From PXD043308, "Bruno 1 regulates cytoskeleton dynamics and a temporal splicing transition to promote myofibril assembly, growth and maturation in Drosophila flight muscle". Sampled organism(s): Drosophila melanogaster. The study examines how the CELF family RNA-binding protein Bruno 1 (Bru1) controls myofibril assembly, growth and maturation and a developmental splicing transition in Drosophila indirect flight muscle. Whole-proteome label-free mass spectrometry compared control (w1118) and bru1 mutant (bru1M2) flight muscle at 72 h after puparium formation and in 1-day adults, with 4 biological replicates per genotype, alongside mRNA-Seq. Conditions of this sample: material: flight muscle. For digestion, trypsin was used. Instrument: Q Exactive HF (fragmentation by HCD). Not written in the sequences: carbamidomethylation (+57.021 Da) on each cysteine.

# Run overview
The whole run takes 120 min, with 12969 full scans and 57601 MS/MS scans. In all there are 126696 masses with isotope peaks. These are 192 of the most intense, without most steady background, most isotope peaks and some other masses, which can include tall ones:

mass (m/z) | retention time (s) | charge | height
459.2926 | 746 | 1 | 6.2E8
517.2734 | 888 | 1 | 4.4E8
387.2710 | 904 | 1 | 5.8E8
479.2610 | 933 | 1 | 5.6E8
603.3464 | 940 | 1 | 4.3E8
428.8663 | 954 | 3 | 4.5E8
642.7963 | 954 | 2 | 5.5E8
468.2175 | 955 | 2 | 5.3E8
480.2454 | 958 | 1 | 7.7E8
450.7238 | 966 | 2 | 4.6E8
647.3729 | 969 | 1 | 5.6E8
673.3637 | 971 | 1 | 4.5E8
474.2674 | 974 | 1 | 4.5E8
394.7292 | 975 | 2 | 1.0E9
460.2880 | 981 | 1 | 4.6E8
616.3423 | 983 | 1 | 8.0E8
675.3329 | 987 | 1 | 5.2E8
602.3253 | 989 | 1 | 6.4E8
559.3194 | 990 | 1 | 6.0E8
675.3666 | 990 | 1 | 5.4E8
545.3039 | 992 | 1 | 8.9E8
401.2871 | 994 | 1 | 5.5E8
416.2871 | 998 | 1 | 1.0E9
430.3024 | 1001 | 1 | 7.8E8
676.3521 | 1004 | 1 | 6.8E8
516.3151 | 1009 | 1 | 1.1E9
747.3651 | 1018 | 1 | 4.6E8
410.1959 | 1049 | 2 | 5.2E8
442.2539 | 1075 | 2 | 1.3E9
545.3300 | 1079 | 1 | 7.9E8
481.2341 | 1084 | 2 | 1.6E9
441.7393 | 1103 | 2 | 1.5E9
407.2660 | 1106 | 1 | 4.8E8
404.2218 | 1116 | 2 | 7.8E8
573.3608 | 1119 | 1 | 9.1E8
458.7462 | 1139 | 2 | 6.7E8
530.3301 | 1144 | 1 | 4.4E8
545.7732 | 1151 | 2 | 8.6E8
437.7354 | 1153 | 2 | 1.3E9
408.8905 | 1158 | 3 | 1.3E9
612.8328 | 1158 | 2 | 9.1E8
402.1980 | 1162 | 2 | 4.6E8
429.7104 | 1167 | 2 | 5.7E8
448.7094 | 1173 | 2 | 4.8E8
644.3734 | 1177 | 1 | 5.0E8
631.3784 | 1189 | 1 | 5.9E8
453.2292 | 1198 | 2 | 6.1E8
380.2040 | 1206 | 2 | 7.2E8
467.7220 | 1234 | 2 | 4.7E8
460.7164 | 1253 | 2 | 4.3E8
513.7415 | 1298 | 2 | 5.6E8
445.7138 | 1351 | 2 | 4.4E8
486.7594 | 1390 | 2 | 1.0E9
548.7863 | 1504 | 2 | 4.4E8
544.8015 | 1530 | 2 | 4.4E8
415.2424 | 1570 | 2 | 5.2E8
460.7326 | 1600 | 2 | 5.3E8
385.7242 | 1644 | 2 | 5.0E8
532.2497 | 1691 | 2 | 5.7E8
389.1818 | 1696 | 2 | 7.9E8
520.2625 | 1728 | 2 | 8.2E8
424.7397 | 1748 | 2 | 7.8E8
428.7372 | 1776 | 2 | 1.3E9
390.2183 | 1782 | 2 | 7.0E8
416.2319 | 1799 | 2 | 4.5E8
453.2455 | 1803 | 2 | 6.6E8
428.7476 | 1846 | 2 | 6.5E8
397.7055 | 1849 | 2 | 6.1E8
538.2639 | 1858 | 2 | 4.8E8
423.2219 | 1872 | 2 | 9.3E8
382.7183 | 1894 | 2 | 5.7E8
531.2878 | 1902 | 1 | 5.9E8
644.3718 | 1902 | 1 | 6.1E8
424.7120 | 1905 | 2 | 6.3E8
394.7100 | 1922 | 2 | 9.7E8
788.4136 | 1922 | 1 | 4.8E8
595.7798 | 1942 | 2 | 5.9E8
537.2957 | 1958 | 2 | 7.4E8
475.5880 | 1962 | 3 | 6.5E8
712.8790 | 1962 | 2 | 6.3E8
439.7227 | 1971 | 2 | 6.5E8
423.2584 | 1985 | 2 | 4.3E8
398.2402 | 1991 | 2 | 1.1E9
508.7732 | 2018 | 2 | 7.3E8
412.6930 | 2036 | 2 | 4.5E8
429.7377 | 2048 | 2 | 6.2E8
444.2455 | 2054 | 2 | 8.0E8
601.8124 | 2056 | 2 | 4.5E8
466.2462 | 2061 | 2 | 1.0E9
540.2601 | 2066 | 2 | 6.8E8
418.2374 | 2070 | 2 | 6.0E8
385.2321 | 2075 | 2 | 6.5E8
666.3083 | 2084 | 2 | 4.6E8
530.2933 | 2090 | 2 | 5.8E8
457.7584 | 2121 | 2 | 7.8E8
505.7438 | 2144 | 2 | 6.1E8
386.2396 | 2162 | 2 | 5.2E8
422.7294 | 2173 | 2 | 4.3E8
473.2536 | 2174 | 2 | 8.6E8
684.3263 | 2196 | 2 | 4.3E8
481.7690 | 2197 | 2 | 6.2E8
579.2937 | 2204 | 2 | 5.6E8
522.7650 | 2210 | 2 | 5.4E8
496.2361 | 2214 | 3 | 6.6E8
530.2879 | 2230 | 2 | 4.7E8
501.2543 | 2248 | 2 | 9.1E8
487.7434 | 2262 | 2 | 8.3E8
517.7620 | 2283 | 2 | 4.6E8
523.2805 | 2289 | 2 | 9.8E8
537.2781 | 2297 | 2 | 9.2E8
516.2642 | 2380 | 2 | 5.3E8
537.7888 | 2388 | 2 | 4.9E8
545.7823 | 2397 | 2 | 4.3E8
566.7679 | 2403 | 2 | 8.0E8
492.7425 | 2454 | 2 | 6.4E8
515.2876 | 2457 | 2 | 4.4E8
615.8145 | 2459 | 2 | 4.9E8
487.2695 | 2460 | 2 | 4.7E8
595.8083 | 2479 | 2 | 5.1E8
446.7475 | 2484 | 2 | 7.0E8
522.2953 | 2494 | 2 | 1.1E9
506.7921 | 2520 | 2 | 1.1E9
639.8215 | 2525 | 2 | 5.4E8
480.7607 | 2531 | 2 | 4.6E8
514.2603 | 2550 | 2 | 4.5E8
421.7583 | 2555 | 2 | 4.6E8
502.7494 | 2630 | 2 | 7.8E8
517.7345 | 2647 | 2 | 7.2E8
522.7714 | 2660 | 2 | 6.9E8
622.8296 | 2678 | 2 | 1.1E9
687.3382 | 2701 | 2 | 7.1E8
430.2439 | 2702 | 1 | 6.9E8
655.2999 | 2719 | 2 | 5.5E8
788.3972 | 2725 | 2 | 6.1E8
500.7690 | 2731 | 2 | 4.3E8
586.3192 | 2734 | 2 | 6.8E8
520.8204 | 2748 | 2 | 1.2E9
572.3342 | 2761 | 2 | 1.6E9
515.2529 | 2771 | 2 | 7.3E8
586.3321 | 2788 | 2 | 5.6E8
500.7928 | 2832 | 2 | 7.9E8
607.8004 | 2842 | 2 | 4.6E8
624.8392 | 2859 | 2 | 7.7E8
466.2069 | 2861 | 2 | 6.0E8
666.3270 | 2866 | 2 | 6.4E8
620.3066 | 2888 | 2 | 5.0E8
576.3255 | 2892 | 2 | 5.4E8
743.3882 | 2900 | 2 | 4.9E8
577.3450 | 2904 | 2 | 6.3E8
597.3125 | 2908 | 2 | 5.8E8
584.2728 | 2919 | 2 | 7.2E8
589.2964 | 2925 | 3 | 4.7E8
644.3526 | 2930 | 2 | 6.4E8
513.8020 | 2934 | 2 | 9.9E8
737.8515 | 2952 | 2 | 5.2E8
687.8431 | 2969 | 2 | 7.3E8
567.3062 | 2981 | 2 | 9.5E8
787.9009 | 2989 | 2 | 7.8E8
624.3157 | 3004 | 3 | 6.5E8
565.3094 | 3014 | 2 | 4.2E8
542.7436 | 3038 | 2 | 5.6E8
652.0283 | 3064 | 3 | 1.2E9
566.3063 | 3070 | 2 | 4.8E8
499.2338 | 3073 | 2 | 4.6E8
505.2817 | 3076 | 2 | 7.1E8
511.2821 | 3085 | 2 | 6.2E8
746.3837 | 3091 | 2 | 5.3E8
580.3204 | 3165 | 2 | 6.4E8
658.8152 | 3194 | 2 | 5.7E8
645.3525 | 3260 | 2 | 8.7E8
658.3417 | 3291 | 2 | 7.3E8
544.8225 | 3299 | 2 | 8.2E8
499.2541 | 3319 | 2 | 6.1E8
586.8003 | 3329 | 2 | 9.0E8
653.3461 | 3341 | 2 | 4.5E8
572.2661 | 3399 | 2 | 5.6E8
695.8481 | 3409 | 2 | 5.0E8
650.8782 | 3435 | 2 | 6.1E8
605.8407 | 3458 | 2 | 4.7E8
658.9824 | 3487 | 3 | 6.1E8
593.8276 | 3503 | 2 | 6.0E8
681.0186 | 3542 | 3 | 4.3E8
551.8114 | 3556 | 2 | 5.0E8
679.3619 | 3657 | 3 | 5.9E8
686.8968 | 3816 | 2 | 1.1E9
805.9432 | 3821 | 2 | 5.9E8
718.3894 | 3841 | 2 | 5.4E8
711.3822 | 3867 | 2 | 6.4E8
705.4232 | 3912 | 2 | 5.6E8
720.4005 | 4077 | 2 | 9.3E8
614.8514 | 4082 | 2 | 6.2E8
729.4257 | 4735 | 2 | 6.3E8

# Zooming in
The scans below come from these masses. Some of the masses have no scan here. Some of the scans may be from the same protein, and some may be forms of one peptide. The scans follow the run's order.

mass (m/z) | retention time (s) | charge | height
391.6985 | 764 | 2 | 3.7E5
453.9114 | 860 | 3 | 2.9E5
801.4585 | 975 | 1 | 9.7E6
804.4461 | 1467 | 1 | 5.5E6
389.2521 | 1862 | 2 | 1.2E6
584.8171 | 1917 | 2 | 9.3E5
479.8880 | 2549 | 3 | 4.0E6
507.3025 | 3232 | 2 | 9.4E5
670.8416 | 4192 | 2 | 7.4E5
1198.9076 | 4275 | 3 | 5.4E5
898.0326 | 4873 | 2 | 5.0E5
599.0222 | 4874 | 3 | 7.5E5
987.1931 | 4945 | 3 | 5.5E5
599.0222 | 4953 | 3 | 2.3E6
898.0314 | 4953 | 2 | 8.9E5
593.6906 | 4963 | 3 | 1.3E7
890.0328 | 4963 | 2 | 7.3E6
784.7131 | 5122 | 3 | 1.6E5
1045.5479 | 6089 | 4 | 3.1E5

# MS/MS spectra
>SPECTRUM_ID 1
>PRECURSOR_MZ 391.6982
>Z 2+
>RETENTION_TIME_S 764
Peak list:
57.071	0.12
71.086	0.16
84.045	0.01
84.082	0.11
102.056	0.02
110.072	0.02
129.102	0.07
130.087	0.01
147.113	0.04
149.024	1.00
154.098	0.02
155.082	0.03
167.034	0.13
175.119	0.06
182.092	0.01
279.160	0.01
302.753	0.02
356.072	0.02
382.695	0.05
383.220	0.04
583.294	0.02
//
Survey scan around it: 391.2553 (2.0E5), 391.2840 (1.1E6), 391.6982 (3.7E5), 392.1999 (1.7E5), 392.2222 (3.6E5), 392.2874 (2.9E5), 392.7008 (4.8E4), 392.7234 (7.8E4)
Hits:
1) QAAEAHR, 90%
Source protein: Methionine aminopeptidase 2 (und, O61540)
Fragment annotation:
- 175.119: y(1)
- 382.695: precursor-H2O++
- 383.220: y(3)
- 583.294: y(5)
- 102.056: immonium E
- 110.072: immonium H
- 182.092: b(2)-H2O
- 84.045: immonium E-H2O

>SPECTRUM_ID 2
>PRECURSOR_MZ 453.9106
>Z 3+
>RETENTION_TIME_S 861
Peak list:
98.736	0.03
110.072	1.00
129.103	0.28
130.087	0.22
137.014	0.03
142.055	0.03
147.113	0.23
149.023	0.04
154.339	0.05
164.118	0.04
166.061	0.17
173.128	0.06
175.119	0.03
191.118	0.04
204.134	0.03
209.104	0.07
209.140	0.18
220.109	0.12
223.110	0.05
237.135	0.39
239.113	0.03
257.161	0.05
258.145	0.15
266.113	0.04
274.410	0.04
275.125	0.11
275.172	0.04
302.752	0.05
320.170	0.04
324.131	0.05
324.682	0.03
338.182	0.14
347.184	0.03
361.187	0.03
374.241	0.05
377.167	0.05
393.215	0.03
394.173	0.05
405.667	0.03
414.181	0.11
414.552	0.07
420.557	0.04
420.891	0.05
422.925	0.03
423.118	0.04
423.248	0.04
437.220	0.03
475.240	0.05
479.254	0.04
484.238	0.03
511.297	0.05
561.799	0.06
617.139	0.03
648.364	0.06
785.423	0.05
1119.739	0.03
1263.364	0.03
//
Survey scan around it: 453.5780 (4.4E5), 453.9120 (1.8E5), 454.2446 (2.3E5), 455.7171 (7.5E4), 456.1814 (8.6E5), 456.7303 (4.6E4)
Hits:
1) VHTVHHHHVQK via the M+1 peak, 99%
Source protein: MIP13653p (Dmel\CG14752, A1Z7G2)
Fragment annotation:
- 110.072: immonium H
- 237.135: b(2)
- 129.103: y(1)-H2O
- 147.113: y(1)
- 130.087: y(1)-NH3
- 209.140: a(2)
- 258.145: y(2)-NH3
- 338.182: b(3)
- 275.125: int(HH)
- 561.799: y(9)++
- 648.364: y(5)
- 475.240: int(HTVH)
- 420.891: y(10)+++ 13C
- 257.161: y(2)-H2O
- 374.241: y(3)
- 785.423: y(6)
- 511.297: y(4)
- 420.557: y(10)+++
- 275.172: y(2)
- 320.170: b(3)-H2O
- 484.238: b(8)-H2O++
- 324.682: y(5)++
- 393.215: y(6)++
- 239.113: int(HT)
- 347.184: b(6)-H2O++

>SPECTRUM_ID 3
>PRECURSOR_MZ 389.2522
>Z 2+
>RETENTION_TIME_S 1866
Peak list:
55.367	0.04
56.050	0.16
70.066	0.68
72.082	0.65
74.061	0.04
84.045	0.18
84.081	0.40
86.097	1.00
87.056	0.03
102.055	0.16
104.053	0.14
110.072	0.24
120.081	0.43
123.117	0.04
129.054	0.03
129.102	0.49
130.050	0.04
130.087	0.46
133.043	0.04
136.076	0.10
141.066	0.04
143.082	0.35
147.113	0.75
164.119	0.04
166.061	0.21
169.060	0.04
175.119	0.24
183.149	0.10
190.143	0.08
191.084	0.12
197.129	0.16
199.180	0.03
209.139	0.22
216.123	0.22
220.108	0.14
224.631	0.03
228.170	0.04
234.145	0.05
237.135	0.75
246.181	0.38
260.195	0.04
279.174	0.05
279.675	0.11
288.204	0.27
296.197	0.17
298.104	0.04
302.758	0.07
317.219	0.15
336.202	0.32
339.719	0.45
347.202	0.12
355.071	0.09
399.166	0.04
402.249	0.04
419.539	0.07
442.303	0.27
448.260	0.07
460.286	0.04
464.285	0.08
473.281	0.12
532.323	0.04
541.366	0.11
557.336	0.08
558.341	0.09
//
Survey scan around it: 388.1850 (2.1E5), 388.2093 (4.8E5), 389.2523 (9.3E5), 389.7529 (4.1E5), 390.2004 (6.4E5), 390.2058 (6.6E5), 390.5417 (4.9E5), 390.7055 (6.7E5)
Hits:
1) VHVPVVK, 98%
Source protein: MIP13653p (Dmel\CG14752, A1Z7G2)
Fragment annotation:
- 147.113: y(1)
- 237.135: b(2)
- 70.066: immonium P
- 72.082: immonium V
- 129.102: y(1)-H2O
- 130.087: y(1)-NH3
- 339.719: y(6)++
- 84.081: immonium K-NH3
- 246.181: y(2)
- 336.202: b(3)
- 442.303: y(4)
- 110.072: immonium H
- 209.139: a(2)
- 296.197: int(VPV)
- 197.129: int(VP)
- 541.366: y(5)
- 532.323: b(5)
- 228.170: y(2)-H2O

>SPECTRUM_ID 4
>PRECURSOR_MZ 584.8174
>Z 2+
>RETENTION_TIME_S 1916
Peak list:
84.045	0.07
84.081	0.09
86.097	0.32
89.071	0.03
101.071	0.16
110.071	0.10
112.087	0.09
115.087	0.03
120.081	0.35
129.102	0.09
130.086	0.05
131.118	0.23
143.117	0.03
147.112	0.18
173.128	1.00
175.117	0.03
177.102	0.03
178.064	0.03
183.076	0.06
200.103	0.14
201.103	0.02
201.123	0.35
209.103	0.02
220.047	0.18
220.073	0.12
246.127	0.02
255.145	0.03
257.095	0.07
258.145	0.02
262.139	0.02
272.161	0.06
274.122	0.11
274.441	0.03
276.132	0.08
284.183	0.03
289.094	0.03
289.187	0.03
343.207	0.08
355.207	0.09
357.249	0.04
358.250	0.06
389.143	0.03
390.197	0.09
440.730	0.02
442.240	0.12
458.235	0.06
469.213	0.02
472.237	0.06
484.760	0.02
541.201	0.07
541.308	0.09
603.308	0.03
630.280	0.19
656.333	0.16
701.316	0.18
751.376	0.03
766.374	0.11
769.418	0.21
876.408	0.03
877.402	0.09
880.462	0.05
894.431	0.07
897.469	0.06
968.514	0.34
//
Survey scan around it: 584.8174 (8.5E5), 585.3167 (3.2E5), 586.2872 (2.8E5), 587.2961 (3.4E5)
Hits:
1) TVAQLDVSHAK, 99%
Source protein: Isochorismatase domain-containing protein 1 (Dmel\CG3663, Q9W127)
Fragment annotation:
- 173.128: a(2)
- 201.123: b(2)
- 968.514: y(9)
- 86.097: immonium L/I
- 769.418: y(7)
- 147.112: y(1)
- 101.071: immonium Q
- 656.333: y(6)
- 200.103: int(AQ)
- 442.240: y(4)
- 110.071: immonium H
- 541.308: y(5)
- 129.102: y(1)-H2O
- 355.207: y(3)
- 84.081: immonium K-NH3
- 84.045: immonium Q-NH3
- 272.161: b(3)
- 897.469: y(8)
- 130.086: y(1)-NH3
- 440.730: y(8)-NH3++
- 209.103: int(HA)
- 484.760: y(9)++

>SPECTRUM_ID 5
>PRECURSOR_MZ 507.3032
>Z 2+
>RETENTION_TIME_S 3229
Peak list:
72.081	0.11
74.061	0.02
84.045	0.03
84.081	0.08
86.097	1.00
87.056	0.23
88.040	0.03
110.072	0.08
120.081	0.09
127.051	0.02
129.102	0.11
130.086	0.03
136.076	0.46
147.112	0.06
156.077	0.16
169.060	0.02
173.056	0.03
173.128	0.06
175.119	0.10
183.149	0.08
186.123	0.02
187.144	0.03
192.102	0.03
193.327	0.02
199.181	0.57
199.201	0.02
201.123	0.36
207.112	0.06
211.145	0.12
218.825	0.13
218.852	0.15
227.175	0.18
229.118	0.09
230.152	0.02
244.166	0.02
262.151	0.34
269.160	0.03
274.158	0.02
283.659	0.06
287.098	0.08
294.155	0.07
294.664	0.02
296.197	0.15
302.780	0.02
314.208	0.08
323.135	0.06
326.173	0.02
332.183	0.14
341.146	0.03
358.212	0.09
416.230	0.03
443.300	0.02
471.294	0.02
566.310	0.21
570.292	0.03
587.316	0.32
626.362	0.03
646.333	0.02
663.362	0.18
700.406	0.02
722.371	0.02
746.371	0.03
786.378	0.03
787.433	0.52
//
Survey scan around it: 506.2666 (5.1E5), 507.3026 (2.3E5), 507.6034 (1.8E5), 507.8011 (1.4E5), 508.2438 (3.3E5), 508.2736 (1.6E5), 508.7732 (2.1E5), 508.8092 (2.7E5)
Hits:
1) LISLPLDSR, 95%
Source protein: Iron-sulfur cluster transfer protein Nubpl (Nubpl, Q9V9M8)
Fragment annotation:
- 86.097: immonium L/I
- 199.181: a(2)
- 787.433: y(7)
- 201.123: int(IS)
- 262.151: y(2)
- 587.316: y(5)
- 227.175: b(2)
- 296.197: b(3)-H2O
- 211.145: int(LP)
- 175.119: y(1)
- 229.118: int(LD)
- 183.149: int(LP-CO)
- 314.208: b(3)
- 173.128: int(IS-CO)
- 570.292: y(5)-NH3
- 88.040: immonium D
- 326.173: int(PLD)
- 700.406: y(6)

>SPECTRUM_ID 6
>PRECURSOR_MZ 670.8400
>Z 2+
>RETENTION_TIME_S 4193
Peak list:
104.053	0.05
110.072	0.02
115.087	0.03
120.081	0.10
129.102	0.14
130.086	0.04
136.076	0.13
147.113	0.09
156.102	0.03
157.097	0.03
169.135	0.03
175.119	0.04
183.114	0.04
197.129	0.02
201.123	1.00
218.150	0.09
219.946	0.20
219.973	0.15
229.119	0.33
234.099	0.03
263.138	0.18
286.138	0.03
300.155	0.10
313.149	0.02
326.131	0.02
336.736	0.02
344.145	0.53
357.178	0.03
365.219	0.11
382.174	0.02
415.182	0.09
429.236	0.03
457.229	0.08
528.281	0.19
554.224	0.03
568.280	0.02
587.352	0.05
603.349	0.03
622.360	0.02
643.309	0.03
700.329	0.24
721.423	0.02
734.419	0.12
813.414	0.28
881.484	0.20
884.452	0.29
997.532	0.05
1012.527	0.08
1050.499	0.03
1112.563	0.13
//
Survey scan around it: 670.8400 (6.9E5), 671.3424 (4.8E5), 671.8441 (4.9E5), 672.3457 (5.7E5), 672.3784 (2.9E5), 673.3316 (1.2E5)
Hits:
1) DIDLALGDYFAK, 99%
Source protein: Hsc70Cb, isoform G (Hsp110, M9MSL3)
Fragment annotation:
- 201.123: a(2)
- 344.145: b(3)
- 229.119: b(2)
- 884.452: y(8)
- 700.329: y(6)
- 528.281: y(4)
- 129.102: y(1)-H2O
- 1112.563: y(10)
- 136.076: immonium Y
- 365.219: y(3)
- 300.155: int(DLA)
- 120.081: immonium F
- 147.113: y(1)
- 218.150: y(2)
- 457.229: b(4)
- 997.532: y(9)
- 130.086: y(1)-NH3
- 286.138: int(LGD)
- 643.309: y(5)
- 429.236: a(4)
- 357.178: int(ALGD)
- 326.131: b(3)-H2O
- 382.174: int(YFA)

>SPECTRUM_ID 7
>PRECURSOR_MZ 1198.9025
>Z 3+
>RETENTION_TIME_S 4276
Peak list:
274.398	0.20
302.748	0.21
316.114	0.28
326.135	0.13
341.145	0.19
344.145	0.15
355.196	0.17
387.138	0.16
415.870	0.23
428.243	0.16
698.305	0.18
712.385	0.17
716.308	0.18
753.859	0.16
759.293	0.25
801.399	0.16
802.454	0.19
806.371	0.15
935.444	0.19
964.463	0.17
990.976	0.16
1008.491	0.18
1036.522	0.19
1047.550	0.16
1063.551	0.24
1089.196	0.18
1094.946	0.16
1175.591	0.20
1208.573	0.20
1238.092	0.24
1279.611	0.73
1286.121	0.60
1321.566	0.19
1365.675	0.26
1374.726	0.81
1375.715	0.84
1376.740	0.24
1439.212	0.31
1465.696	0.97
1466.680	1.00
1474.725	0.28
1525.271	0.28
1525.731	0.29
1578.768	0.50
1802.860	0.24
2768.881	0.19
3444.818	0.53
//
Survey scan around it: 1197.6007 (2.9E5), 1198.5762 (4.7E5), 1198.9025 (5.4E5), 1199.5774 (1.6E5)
Hits: no reliable match

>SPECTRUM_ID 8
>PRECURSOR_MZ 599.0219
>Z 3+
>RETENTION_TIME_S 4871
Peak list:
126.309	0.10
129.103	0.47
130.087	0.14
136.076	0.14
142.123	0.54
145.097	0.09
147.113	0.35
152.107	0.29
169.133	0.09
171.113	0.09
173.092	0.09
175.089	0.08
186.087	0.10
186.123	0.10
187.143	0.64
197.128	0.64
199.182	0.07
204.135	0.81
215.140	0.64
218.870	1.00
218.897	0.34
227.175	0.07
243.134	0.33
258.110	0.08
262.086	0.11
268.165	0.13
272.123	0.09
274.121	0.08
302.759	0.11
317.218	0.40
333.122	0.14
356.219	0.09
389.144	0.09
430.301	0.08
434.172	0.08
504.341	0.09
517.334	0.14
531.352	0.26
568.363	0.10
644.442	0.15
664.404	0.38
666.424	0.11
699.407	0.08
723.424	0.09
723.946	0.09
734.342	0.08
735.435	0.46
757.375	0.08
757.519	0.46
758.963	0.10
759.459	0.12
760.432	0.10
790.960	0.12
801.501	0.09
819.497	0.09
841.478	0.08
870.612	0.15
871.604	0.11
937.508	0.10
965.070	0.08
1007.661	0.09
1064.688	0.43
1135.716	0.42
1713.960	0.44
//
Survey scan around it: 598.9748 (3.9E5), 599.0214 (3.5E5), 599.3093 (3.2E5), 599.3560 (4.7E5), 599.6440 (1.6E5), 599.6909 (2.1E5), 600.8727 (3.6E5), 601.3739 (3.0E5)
Hits:
1) LTANM(+15.99)IAGHLLLTLLGK, 99%
Source protein: ATP synthase subunit a (atp6, B6E0P6)
Fragment annotation:
- 204.135: y(2)
- 187.143: a(2)
- 215.140: b(2)
- 197.128: b(2)-H2O
- 129.103: y(1)-H2O
- 757.519: y(7)
- 1064.688: y(10)
- 1135.716: y(11)
- 317.218: y(3)
- 147.113: y(1)
- 531.352: y(5)
- 870.612: y(8)
- 644.442: y(6)
- 130.087: y(1)-NH3
- 333.122: int(ANM(+15.99))
- 268.165: b(3)-H2O
- 759.459: y(15)-CH4SO++ 13C
- 790.960: y(15)++
- 262.086: int(NM(+15.99))
- 186.123: y(2)-H2O
- 186.087: int(AN)
- 568.363: y(11)++
- 758.963: y(15)-CH4SO++
- 145.097: int(TA-CO)
- 171.113: int(LG)
- 504.341: y(9)++
- 173.092: int(TA)
- 1007.661: y(9)
- 434.172: int(TANM(+15.99))
- 841.478: y(16)++
- 430.301: y(4)
- 199.182: int(LL-CO)
- 227.175: int(LL)

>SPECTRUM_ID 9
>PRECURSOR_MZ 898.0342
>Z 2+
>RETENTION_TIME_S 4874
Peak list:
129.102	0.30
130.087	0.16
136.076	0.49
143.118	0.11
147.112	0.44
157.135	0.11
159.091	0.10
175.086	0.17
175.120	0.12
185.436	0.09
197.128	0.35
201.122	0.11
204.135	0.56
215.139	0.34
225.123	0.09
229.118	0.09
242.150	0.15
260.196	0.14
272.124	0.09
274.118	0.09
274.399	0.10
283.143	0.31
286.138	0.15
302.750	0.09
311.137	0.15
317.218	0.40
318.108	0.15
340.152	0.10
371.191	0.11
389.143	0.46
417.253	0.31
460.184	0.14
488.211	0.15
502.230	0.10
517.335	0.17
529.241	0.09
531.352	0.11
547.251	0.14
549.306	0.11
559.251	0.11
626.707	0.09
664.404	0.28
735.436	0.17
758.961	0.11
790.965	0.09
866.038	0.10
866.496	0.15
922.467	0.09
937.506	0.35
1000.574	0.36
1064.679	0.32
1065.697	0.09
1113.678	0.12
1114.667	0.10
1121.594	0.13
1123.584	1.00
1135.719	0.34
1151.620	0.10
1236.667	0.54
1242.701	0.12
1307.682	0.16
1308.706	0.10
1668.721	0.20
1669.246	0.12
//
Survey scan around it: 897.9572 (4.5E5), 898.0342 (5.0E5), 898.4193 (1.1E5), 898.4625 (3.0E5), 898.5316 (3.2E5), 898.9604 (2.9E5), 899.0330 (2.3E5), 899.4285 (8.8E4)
Same neutral mass as scan 8, in a different charge state and at about the same time. Shared peaks include scan 8's b(2), y(1), y(2), y(3), y(5), y(10), y(11) and y(15)++.
Hits:
1) LTANM(+15.99)IAGHLLLTLLGK, 99%
Source protein: ATP synthase subunit a (atp6, B6E0P6)
Fragment annotation:
- 204.135: y(2)
- 147.112: y(1)
- 317.218: y(3)
- 197.128: b(2)-H2O
- 215.139: b(2)
- 1135.719: y(11)
- 1064.679: y(10)
- 129.102: y(1)-H2O
- 130.087: y(1)-NH3
- 242.150: int(IAG)
- 547.251: b(5)
- 758.961: y(15)-CH4SO++
- 531.352: y(5)
- 1151.620: b(11)
- 790.965: y(15)++
- 529.241: b(5)-H2O

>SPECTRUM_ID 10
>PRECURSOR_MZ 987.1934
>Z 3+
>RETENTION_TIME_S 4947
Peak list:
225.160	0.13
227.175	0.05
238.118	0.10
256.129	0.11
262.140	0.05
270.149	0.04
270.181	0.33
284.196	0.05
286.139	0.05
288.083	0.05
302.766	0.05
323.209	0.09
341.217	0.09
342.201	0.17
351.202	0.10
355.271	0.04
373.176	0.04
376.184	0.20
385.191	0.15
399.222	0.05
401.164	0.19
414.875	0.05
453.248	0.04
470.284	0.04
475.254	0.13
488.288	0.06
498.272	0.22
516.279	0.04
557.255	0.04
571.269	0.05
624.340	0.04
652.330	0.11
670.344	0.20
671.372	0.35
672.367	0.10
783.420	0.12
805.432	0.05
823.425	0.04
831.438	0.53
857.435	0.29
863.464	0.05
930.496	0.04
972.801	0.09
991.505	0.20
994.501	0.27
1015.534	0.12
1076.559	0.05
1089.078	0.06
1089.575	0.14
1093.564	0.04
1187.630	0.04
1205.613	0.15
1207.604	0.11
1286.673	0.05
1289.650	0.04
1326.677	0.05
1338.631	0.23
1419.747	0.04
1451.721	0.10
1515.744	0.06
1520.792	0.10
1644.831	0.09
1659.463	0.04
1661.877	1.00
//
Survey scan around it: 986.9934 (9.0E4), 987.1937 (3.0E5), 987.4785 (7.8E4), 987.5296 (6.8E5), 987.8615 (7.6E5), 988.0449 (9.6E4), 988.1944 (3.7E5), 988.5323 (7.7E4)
Hits:
1) VGLLDGDIFGPTIPLLMNVHGEPVVNDK, 99%
Source protein: Iron-sulfur cluster transfer protein Nubpl (Nubpl, Q9V9M8)
Fragment annotation:
- 1661.877: y(15)
- 831.438: y(15)++
- 671.372: y(6)
- 270.181: b(3)
- 857.435: y(8)
- 994.501: y(9)
- 1338.631: y(12)
- 670.344: b(7)
- 376.184: y(3)
- 401.164: int(LDGD)
- 342.201: int(LLD)
- 1089.575: y(20)++ 13C
- 475.254: y(4)
- 783.420: b(8)
- 1015.534: y(19)++
- 652.330: b(7)-H2O
- 256.129: int(GPT)
- 1207.604: y(11)
- 238.118: int(GPT-H2O)
- 1451.721: y(13)
- 1644.831: y(15)-NH3
- 1089.078: y(20)++
- 284.196: int(GLL)
- 227.175: int(LL)
- 399.222: int(GLLD)
- 288.083: int(DGD)
- 262.140: y(2)
- 286.139: int(LDG)
- 1093.564: y(10)
- 930.496: b(9)

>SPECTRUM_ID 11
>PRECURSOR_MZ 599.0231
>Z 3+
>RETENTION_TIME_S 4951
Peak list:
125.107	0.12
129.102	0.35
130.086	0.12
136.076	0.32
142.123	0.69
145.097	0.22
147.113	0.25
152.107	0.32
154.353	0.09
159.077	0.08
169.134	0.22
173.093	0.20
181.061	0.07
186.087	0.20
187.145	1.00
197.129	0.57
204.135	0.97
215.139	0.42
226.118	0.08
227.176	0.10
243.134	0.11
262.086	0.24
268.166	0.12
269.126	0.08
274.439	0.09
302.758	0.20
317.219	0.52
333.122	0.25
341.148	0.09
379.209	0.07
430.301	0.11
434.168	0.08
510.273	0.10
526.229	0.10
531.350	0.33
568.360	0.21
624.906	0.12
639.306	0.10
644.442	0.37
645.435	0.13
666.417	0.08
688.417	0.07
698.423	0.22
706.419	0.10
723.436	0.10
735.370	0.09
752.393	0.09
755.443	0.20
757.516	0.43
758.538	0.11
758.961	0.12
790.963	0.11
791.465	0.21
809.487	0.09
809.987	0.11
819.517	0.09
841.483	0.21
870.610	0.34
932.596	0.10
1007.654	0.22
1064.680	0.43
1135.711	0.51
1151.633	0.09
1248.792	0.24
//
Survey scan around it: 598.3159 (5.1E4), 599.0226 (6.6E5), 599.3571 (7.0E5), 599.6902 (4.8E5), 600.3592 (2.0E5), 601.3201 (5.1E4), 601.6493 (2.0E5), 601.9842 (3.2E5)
The same precursor as scan 8. The peaks in common include scan 8's y(7), y(8), y(9), y(10), y(11), y(11)++, y(15)++ and y(16)++.
Hits:
1) LTANM(+15.99)IAGHLLLTLLGK, 99%
Source protein: ATP synthase subunit a (atp6, B6E0P6)
Fragment annotation:
- 187.145: a(2)
- 204.135: y(2)
- 197.129: b(2)-H2O
- 317.219: y(3)
- 1135.711: y(11)
- 1064.680: y(10)
- 757.516: y(7)
- 215.139: b(2)
- 644.442: y(6)
- 129.102: y(1)-H2O
- 870.610: y(8)
- 531.350: y(5)
- 333.122: int(ANM(+15.99))
- 147.113: y(1)
- 1248.792: y(12)
- 262.086: int(NM(+15.99))
- 698.423: y(13)++
- 1007.654: y(9)
- 145.097: int(TA-CO)
- 568.360: y(11)++
- 841.483: y(16)++
- 186.087: int(AN)
- 755.443: y(14)++
- 173.093: int(TA)
- 758.961: y(15)-CH4SO++
- 624.906: y(12)++
- 268.166: b(3)-H2O
- 130.086: y(1)-NH3
- 809.987: y(16)-CH4SO++ 13C
- 790.963: y(15)++
- 430.301: y(4)
- 227.176: int(LL)
- 809.487: y(16)-CH4SO++
- 1151.633: b(11)
- 434.168: int(TANM(+15.99))
- 379.209: int(IAGH)

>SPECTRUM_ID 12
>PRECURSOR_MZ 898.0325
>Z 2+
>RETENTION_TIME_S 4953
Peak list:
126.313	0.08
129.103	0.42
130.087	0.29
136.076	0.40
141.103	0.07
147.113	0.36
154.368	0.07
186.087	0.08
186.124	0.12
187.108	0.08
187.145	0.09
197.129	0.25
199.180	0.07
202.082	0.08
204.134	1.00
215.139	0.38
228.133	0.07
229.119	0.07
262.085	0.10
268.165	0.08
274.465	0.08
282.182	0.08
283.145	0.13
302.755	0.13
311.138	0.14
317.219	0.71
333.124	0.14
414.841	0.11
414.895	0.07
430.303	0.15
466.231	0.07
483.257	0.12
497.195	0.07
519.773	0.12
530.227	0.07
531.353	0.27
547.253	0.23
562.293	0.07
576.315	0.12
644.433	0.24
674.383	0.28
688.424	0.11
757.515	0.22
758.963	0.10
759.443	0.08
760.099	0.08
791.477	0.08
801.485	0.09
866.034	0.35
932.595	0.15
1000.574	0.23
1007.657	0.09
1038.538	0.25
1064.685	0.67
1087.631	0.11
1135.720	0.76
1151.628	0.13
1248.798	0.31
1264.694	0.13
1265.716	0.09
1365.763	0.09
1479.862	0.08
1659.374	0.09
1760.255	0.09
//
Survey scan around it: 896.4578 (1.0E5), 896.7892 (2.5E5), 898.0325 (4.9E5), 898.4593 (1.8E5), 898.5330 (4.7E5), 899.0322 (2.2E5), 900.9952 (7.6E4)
The same neutral mass as scan 11, at another charge and at about the same time. The peaks in common include scan 11's y(4), y(5), y(6), y(7), y(9), y(10), y(11) and y(12).
Hits:
1) LTANM(+15.99)IAGHLLLTLLGK, 99%
Source protein: ATP synthase subunit a (atp6, B6E0P6)
Fragment annotation:
- 204.134: y(2)
- 1135.720: y(11)
- 317.219: y(3)
- 1064.685: y(10)
- 129.103: y(1)-H2O
- 215.139: b(2)
- 147.113: y(1)
- 866.034: precursor-CH4SO++
- 1248.798: y(12)
- 130.087: y(1)-NH3
- 674.383: b(13)-H2O++
- 531.353: y(5)
- 197.129: b(2)-H2O
- 1038.538: b(10)
- 644.433: y(6)
- 547.253: b(5)
- 757.515: y(7)
- 430.303: y(4)
- 333.124: int(ANM(+15.99))
- 1264.694: b(12)
- 1151.628: b(11)
- 483.257: b(5)-CH4SO
- 576.315: b(11)++
- 186.124: y(2)-H2O
- 519.773: b(10)++
- 1087.631: b(11)-CH4SO
- 262.085: int(NM(+15.99))
- 1007.657: y(9)
- 187.145: a(2)
- 1365.763: b(13)
- 186.087: int(AN)
- 268.165: b(3)-H2O
- 187.108: y(2)-NH3
- 530.227: b(5)-NH3

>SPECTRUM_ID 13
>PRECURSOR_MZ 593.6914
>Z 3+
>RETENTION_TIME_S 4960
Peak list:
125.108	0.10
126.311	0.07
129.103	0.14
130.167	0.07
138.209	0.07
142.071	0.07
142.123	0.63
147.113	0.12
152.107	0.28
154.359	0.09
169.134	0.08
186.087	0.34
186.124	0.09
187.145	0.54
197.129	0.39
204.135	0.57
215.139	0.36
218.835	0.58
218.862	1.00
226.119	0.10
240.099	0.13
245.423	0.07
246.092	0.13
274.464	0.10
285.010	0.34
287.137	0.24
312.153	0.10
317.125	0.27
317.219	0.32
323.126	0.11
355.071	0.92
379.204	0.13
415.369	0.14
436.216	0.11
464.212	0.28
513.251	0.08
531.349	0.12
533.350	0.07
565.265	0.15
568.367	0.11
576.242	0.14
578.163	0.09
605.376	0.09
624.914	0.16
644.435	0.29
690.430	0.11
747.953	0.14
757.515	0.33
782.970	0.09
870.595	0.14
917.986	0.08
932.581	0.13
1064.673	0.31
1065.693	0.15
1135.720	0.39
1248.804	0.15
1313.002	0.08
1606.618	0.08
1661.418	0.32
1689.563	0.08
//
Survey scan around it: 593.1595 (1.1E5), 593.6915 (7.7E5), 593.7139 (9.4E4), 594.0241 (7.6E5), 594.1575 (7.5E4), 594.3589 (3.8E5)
Relative to scan 8, this peptide measures about 15.99 Da lighter. Shared peaks include that scan's y(3), y(5), y(6), y(7), y(8), y(10), y(11) and y(11)++. Moved by the same mass, divided by the ion's charge: that scan's y(15)++ to 782.970.
Hits:
1) LTANMIAGHLLLTLLGK, 99%
Source protein: ATP synthase subunit a (atp6, B6E0P6)
Fragment annotation:
- 204.135: y(2)
- 187.145: a(2)
- 1135.720: y(11)
- 197.129: b(2)-H2O
- 215.139: b(2)
- 757.515: y(7)
- 317.219: y(3)
- 1064.673: y(10)
- 644.435: y(6)
- 317.125: int(ANM)
- 287.137: int(TAN)
- 624.914: y(12)++
- 1248.804: y(12)
- 870.595: y(8)
- 129.103: y(1)-H2O
- 531.349: y(5)
- 147.113: y(1)
- 690.430: y(13)++
- 568.367: y(11)++
- 782.970: y(15)++
- 186.124: y(2)-H2O
- 513.251: b(5)-H2O

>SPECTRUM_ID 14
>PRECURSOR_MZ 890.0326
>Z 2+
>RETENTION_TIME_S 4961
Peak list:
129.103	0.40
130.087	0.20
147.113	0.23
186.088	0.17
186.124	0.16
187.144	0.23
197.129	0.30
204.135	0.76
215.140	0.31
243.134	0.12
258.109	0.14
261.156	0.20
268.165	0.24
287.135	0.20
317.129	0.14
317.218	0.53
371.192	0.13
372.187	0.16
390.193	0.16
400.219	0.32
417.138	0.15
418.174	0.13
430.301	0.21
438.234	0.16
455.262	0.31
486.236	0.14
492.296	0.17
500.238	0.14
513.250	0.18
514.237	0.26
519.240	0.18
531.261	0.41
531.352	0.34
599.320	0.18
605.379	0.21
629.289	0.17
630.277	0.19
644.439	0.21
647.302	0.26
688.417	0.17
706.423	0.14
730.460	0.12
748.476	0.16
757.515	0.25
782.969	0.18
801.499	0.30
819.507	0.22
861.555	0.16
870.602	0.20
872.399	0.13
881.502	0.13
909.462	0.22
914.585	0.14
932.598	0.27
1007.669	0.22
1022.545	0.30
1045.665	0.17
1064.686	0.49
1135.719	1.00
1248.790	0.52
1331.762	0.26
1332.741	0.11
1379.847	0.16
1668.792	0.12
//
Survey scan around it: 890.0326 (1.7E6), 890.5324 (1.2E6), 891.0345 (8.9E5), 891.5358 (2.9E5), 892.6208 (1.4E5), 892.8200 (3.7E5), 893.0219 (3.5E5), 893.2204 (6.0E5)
Same neutral mass as scan 13, at another charge and at about the same time. Recurring here: that scan's y(3), y(5), y(6), y(7), y(8), y(10), y(11) and y(15)++.
Hits:
1) LTANMIAGHLLLTLLGK, 99%
Source protein: ATP synthase subunit a (atp6, B6E0P6)
Fragment annotation:
- 1135.719: y(11)
- 204.135: y(2)
- 317.218: y(3)
- 1064.686: y(10)
- 531.261: b(5)
- 129.103: y(1)-H2O
- 531.352: y(5)
- 400.219: b(4)
- 215.140: b(2)
- 1022.545: b(10)
- 197.129: b(2)-H2O
- 1331.762: b(13)-H2O
- 514.237: b(5)-NH3
- 757.515: y(7)
- 268.165: b(3)-H2O
- 187.144: a(2)
- 147.113: y(1)
- 909.462: b(9)
- 1007.669: y(9)
- 430.301: y(4)
- 644.439: y(6)
- 870.602: y(8)
- 287.135: int(TAN)
- 130.087: y(1)-NH3
- 513.250: b(5)-H2O
- 782.969: y(15)++
- 186.088: int(AN)
- 186.124: y(2)-H2O
- 1379.847: y(13)
- 317.129: int(ANM)
- 418.174: int(TANM)
- 1332.741: b(13)-NH3

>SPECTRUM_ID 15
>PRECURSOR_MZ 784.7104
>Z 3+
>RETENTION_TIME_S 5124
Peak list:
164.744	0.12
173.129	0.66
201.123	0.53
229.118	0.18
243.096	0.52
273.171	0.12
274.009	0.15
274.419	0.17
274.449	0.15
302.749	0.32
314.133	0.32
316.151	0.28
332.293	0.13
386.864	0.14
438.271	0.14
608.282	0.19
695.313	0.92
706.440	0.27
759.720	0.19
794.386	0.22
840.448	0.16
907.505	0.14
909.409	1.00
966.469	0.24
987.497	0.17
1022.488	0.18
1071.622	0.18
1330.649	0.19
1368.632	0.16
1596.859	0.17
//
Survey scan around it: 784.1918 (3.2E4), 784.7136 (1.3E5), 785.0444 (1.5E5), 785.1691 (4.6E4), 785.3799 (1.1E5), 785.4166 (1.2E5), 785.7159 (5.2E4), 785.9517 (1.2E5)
Hits:
1) LPLNIECFLDDIDVSSSMQR, 90%
Source protein: Hsc70Cb, isoform G (Hsp110, M9MSL3)
Fragment annotation:
- 909.409: y(8)
- 695.313: y(6)
- 794.386: y(7)
- 608.282: y(5)
- 1022.488: y(9)
- 987.497: b(8)
- 438.271: b(4)

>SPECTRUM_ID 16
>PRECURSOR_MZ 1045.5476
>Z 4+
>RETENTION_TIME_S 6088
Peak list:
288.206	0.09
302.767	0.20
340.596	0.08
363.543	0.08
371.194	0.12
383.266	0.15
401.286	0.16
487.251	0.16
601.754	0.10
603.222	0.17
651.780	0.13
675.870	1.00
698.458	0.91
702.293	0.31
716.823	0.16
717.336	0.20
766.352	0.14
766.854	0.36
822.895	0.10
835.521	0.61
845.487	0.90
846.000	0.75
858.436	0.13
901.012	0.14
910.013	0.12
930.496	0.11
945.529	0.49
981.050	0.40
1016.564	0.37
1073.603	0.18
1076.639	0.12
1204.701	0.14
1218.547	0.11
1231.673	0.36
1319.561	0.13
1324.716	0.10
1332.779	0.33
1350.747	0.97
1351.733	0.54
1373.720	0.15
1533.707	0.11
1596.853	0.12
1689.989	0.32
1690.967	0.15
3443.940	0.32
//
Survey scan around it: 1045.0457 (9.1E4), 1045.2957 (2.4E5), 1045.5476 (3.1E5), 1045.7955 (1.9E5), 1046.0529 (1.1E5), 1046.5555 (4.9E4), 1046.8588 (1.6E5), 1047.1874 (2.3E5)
Hits: unassigned

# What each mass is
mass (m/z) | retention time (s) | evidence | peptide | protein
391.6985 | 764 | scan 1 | QAAEAHR | und
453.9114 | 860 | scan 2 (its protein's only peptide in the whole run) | VHTVHHHHVQK via the M+1 peak | MIP13653p (A1Z7G2) (rests on one peptide)
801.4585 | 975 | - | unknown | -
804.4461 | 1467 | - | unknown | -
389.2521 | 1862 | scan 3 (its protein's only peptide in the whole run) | VHVPVVK | MIP13653p (A1Z7G2) (rests on one peptide)
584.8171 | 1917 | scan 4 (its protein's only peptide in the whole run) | TVAQLDVSHAK | Isochorismatase domain-containing protein 1 (Q9W127) (rests on one peptide)
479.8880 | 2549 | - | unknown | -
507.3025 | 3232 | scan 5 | LISLPLDSR | Nubpl
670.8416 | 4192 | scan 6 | DIDLALGDYFAK | Hsp110
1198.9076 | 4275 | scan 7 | unknown | -
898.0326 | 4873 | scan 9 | LTANM(+15.99)IAGHLLLTLLGK | atp6
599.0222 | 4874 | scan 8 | LTANM(+15.99)IAGHLLLTLLGK | atp6
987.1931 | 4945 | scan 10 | VGLLDGDIFGPTIPLLMNVHGEPVVNDK | Nubpl
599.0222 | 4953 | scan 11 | LTANM(+15.99)IAGHLLLTLLGK | atp6
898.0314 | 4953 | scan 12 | LTANM(+15.99)IAGHLLLTLLGK | atp6
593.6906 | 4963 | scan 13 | LTANMIAGHLLLTLLGK | atp6
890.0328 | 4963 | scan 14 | LTANMIAGHLLLTLLGK | atp6
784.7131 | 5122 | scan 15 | LPLNIECFLDDIDVSSSMQR | Hsp110
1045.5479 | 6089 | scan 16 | unknown | -

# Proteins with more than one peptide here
- Scans 2 and 3: 2 peptides of MIP13653p (Dmel\CG14752, A1Z7G2). These scans cover residues 39-56 of its 112 residues.
- Scans 5 and 10: 2 peptides of Iron-sulfur cluster transfer protein Nubpl (Nubpl, Q9V9M8). These scans cover residues 71-98 and 236-244 of its 293 residues.
- Scans 6 and 15: 2 peptides of Hsc70Cb, isoform G (Hsp110, M9MSL3). These scans cover residues 232-243 and 281-300 of its 836 residues.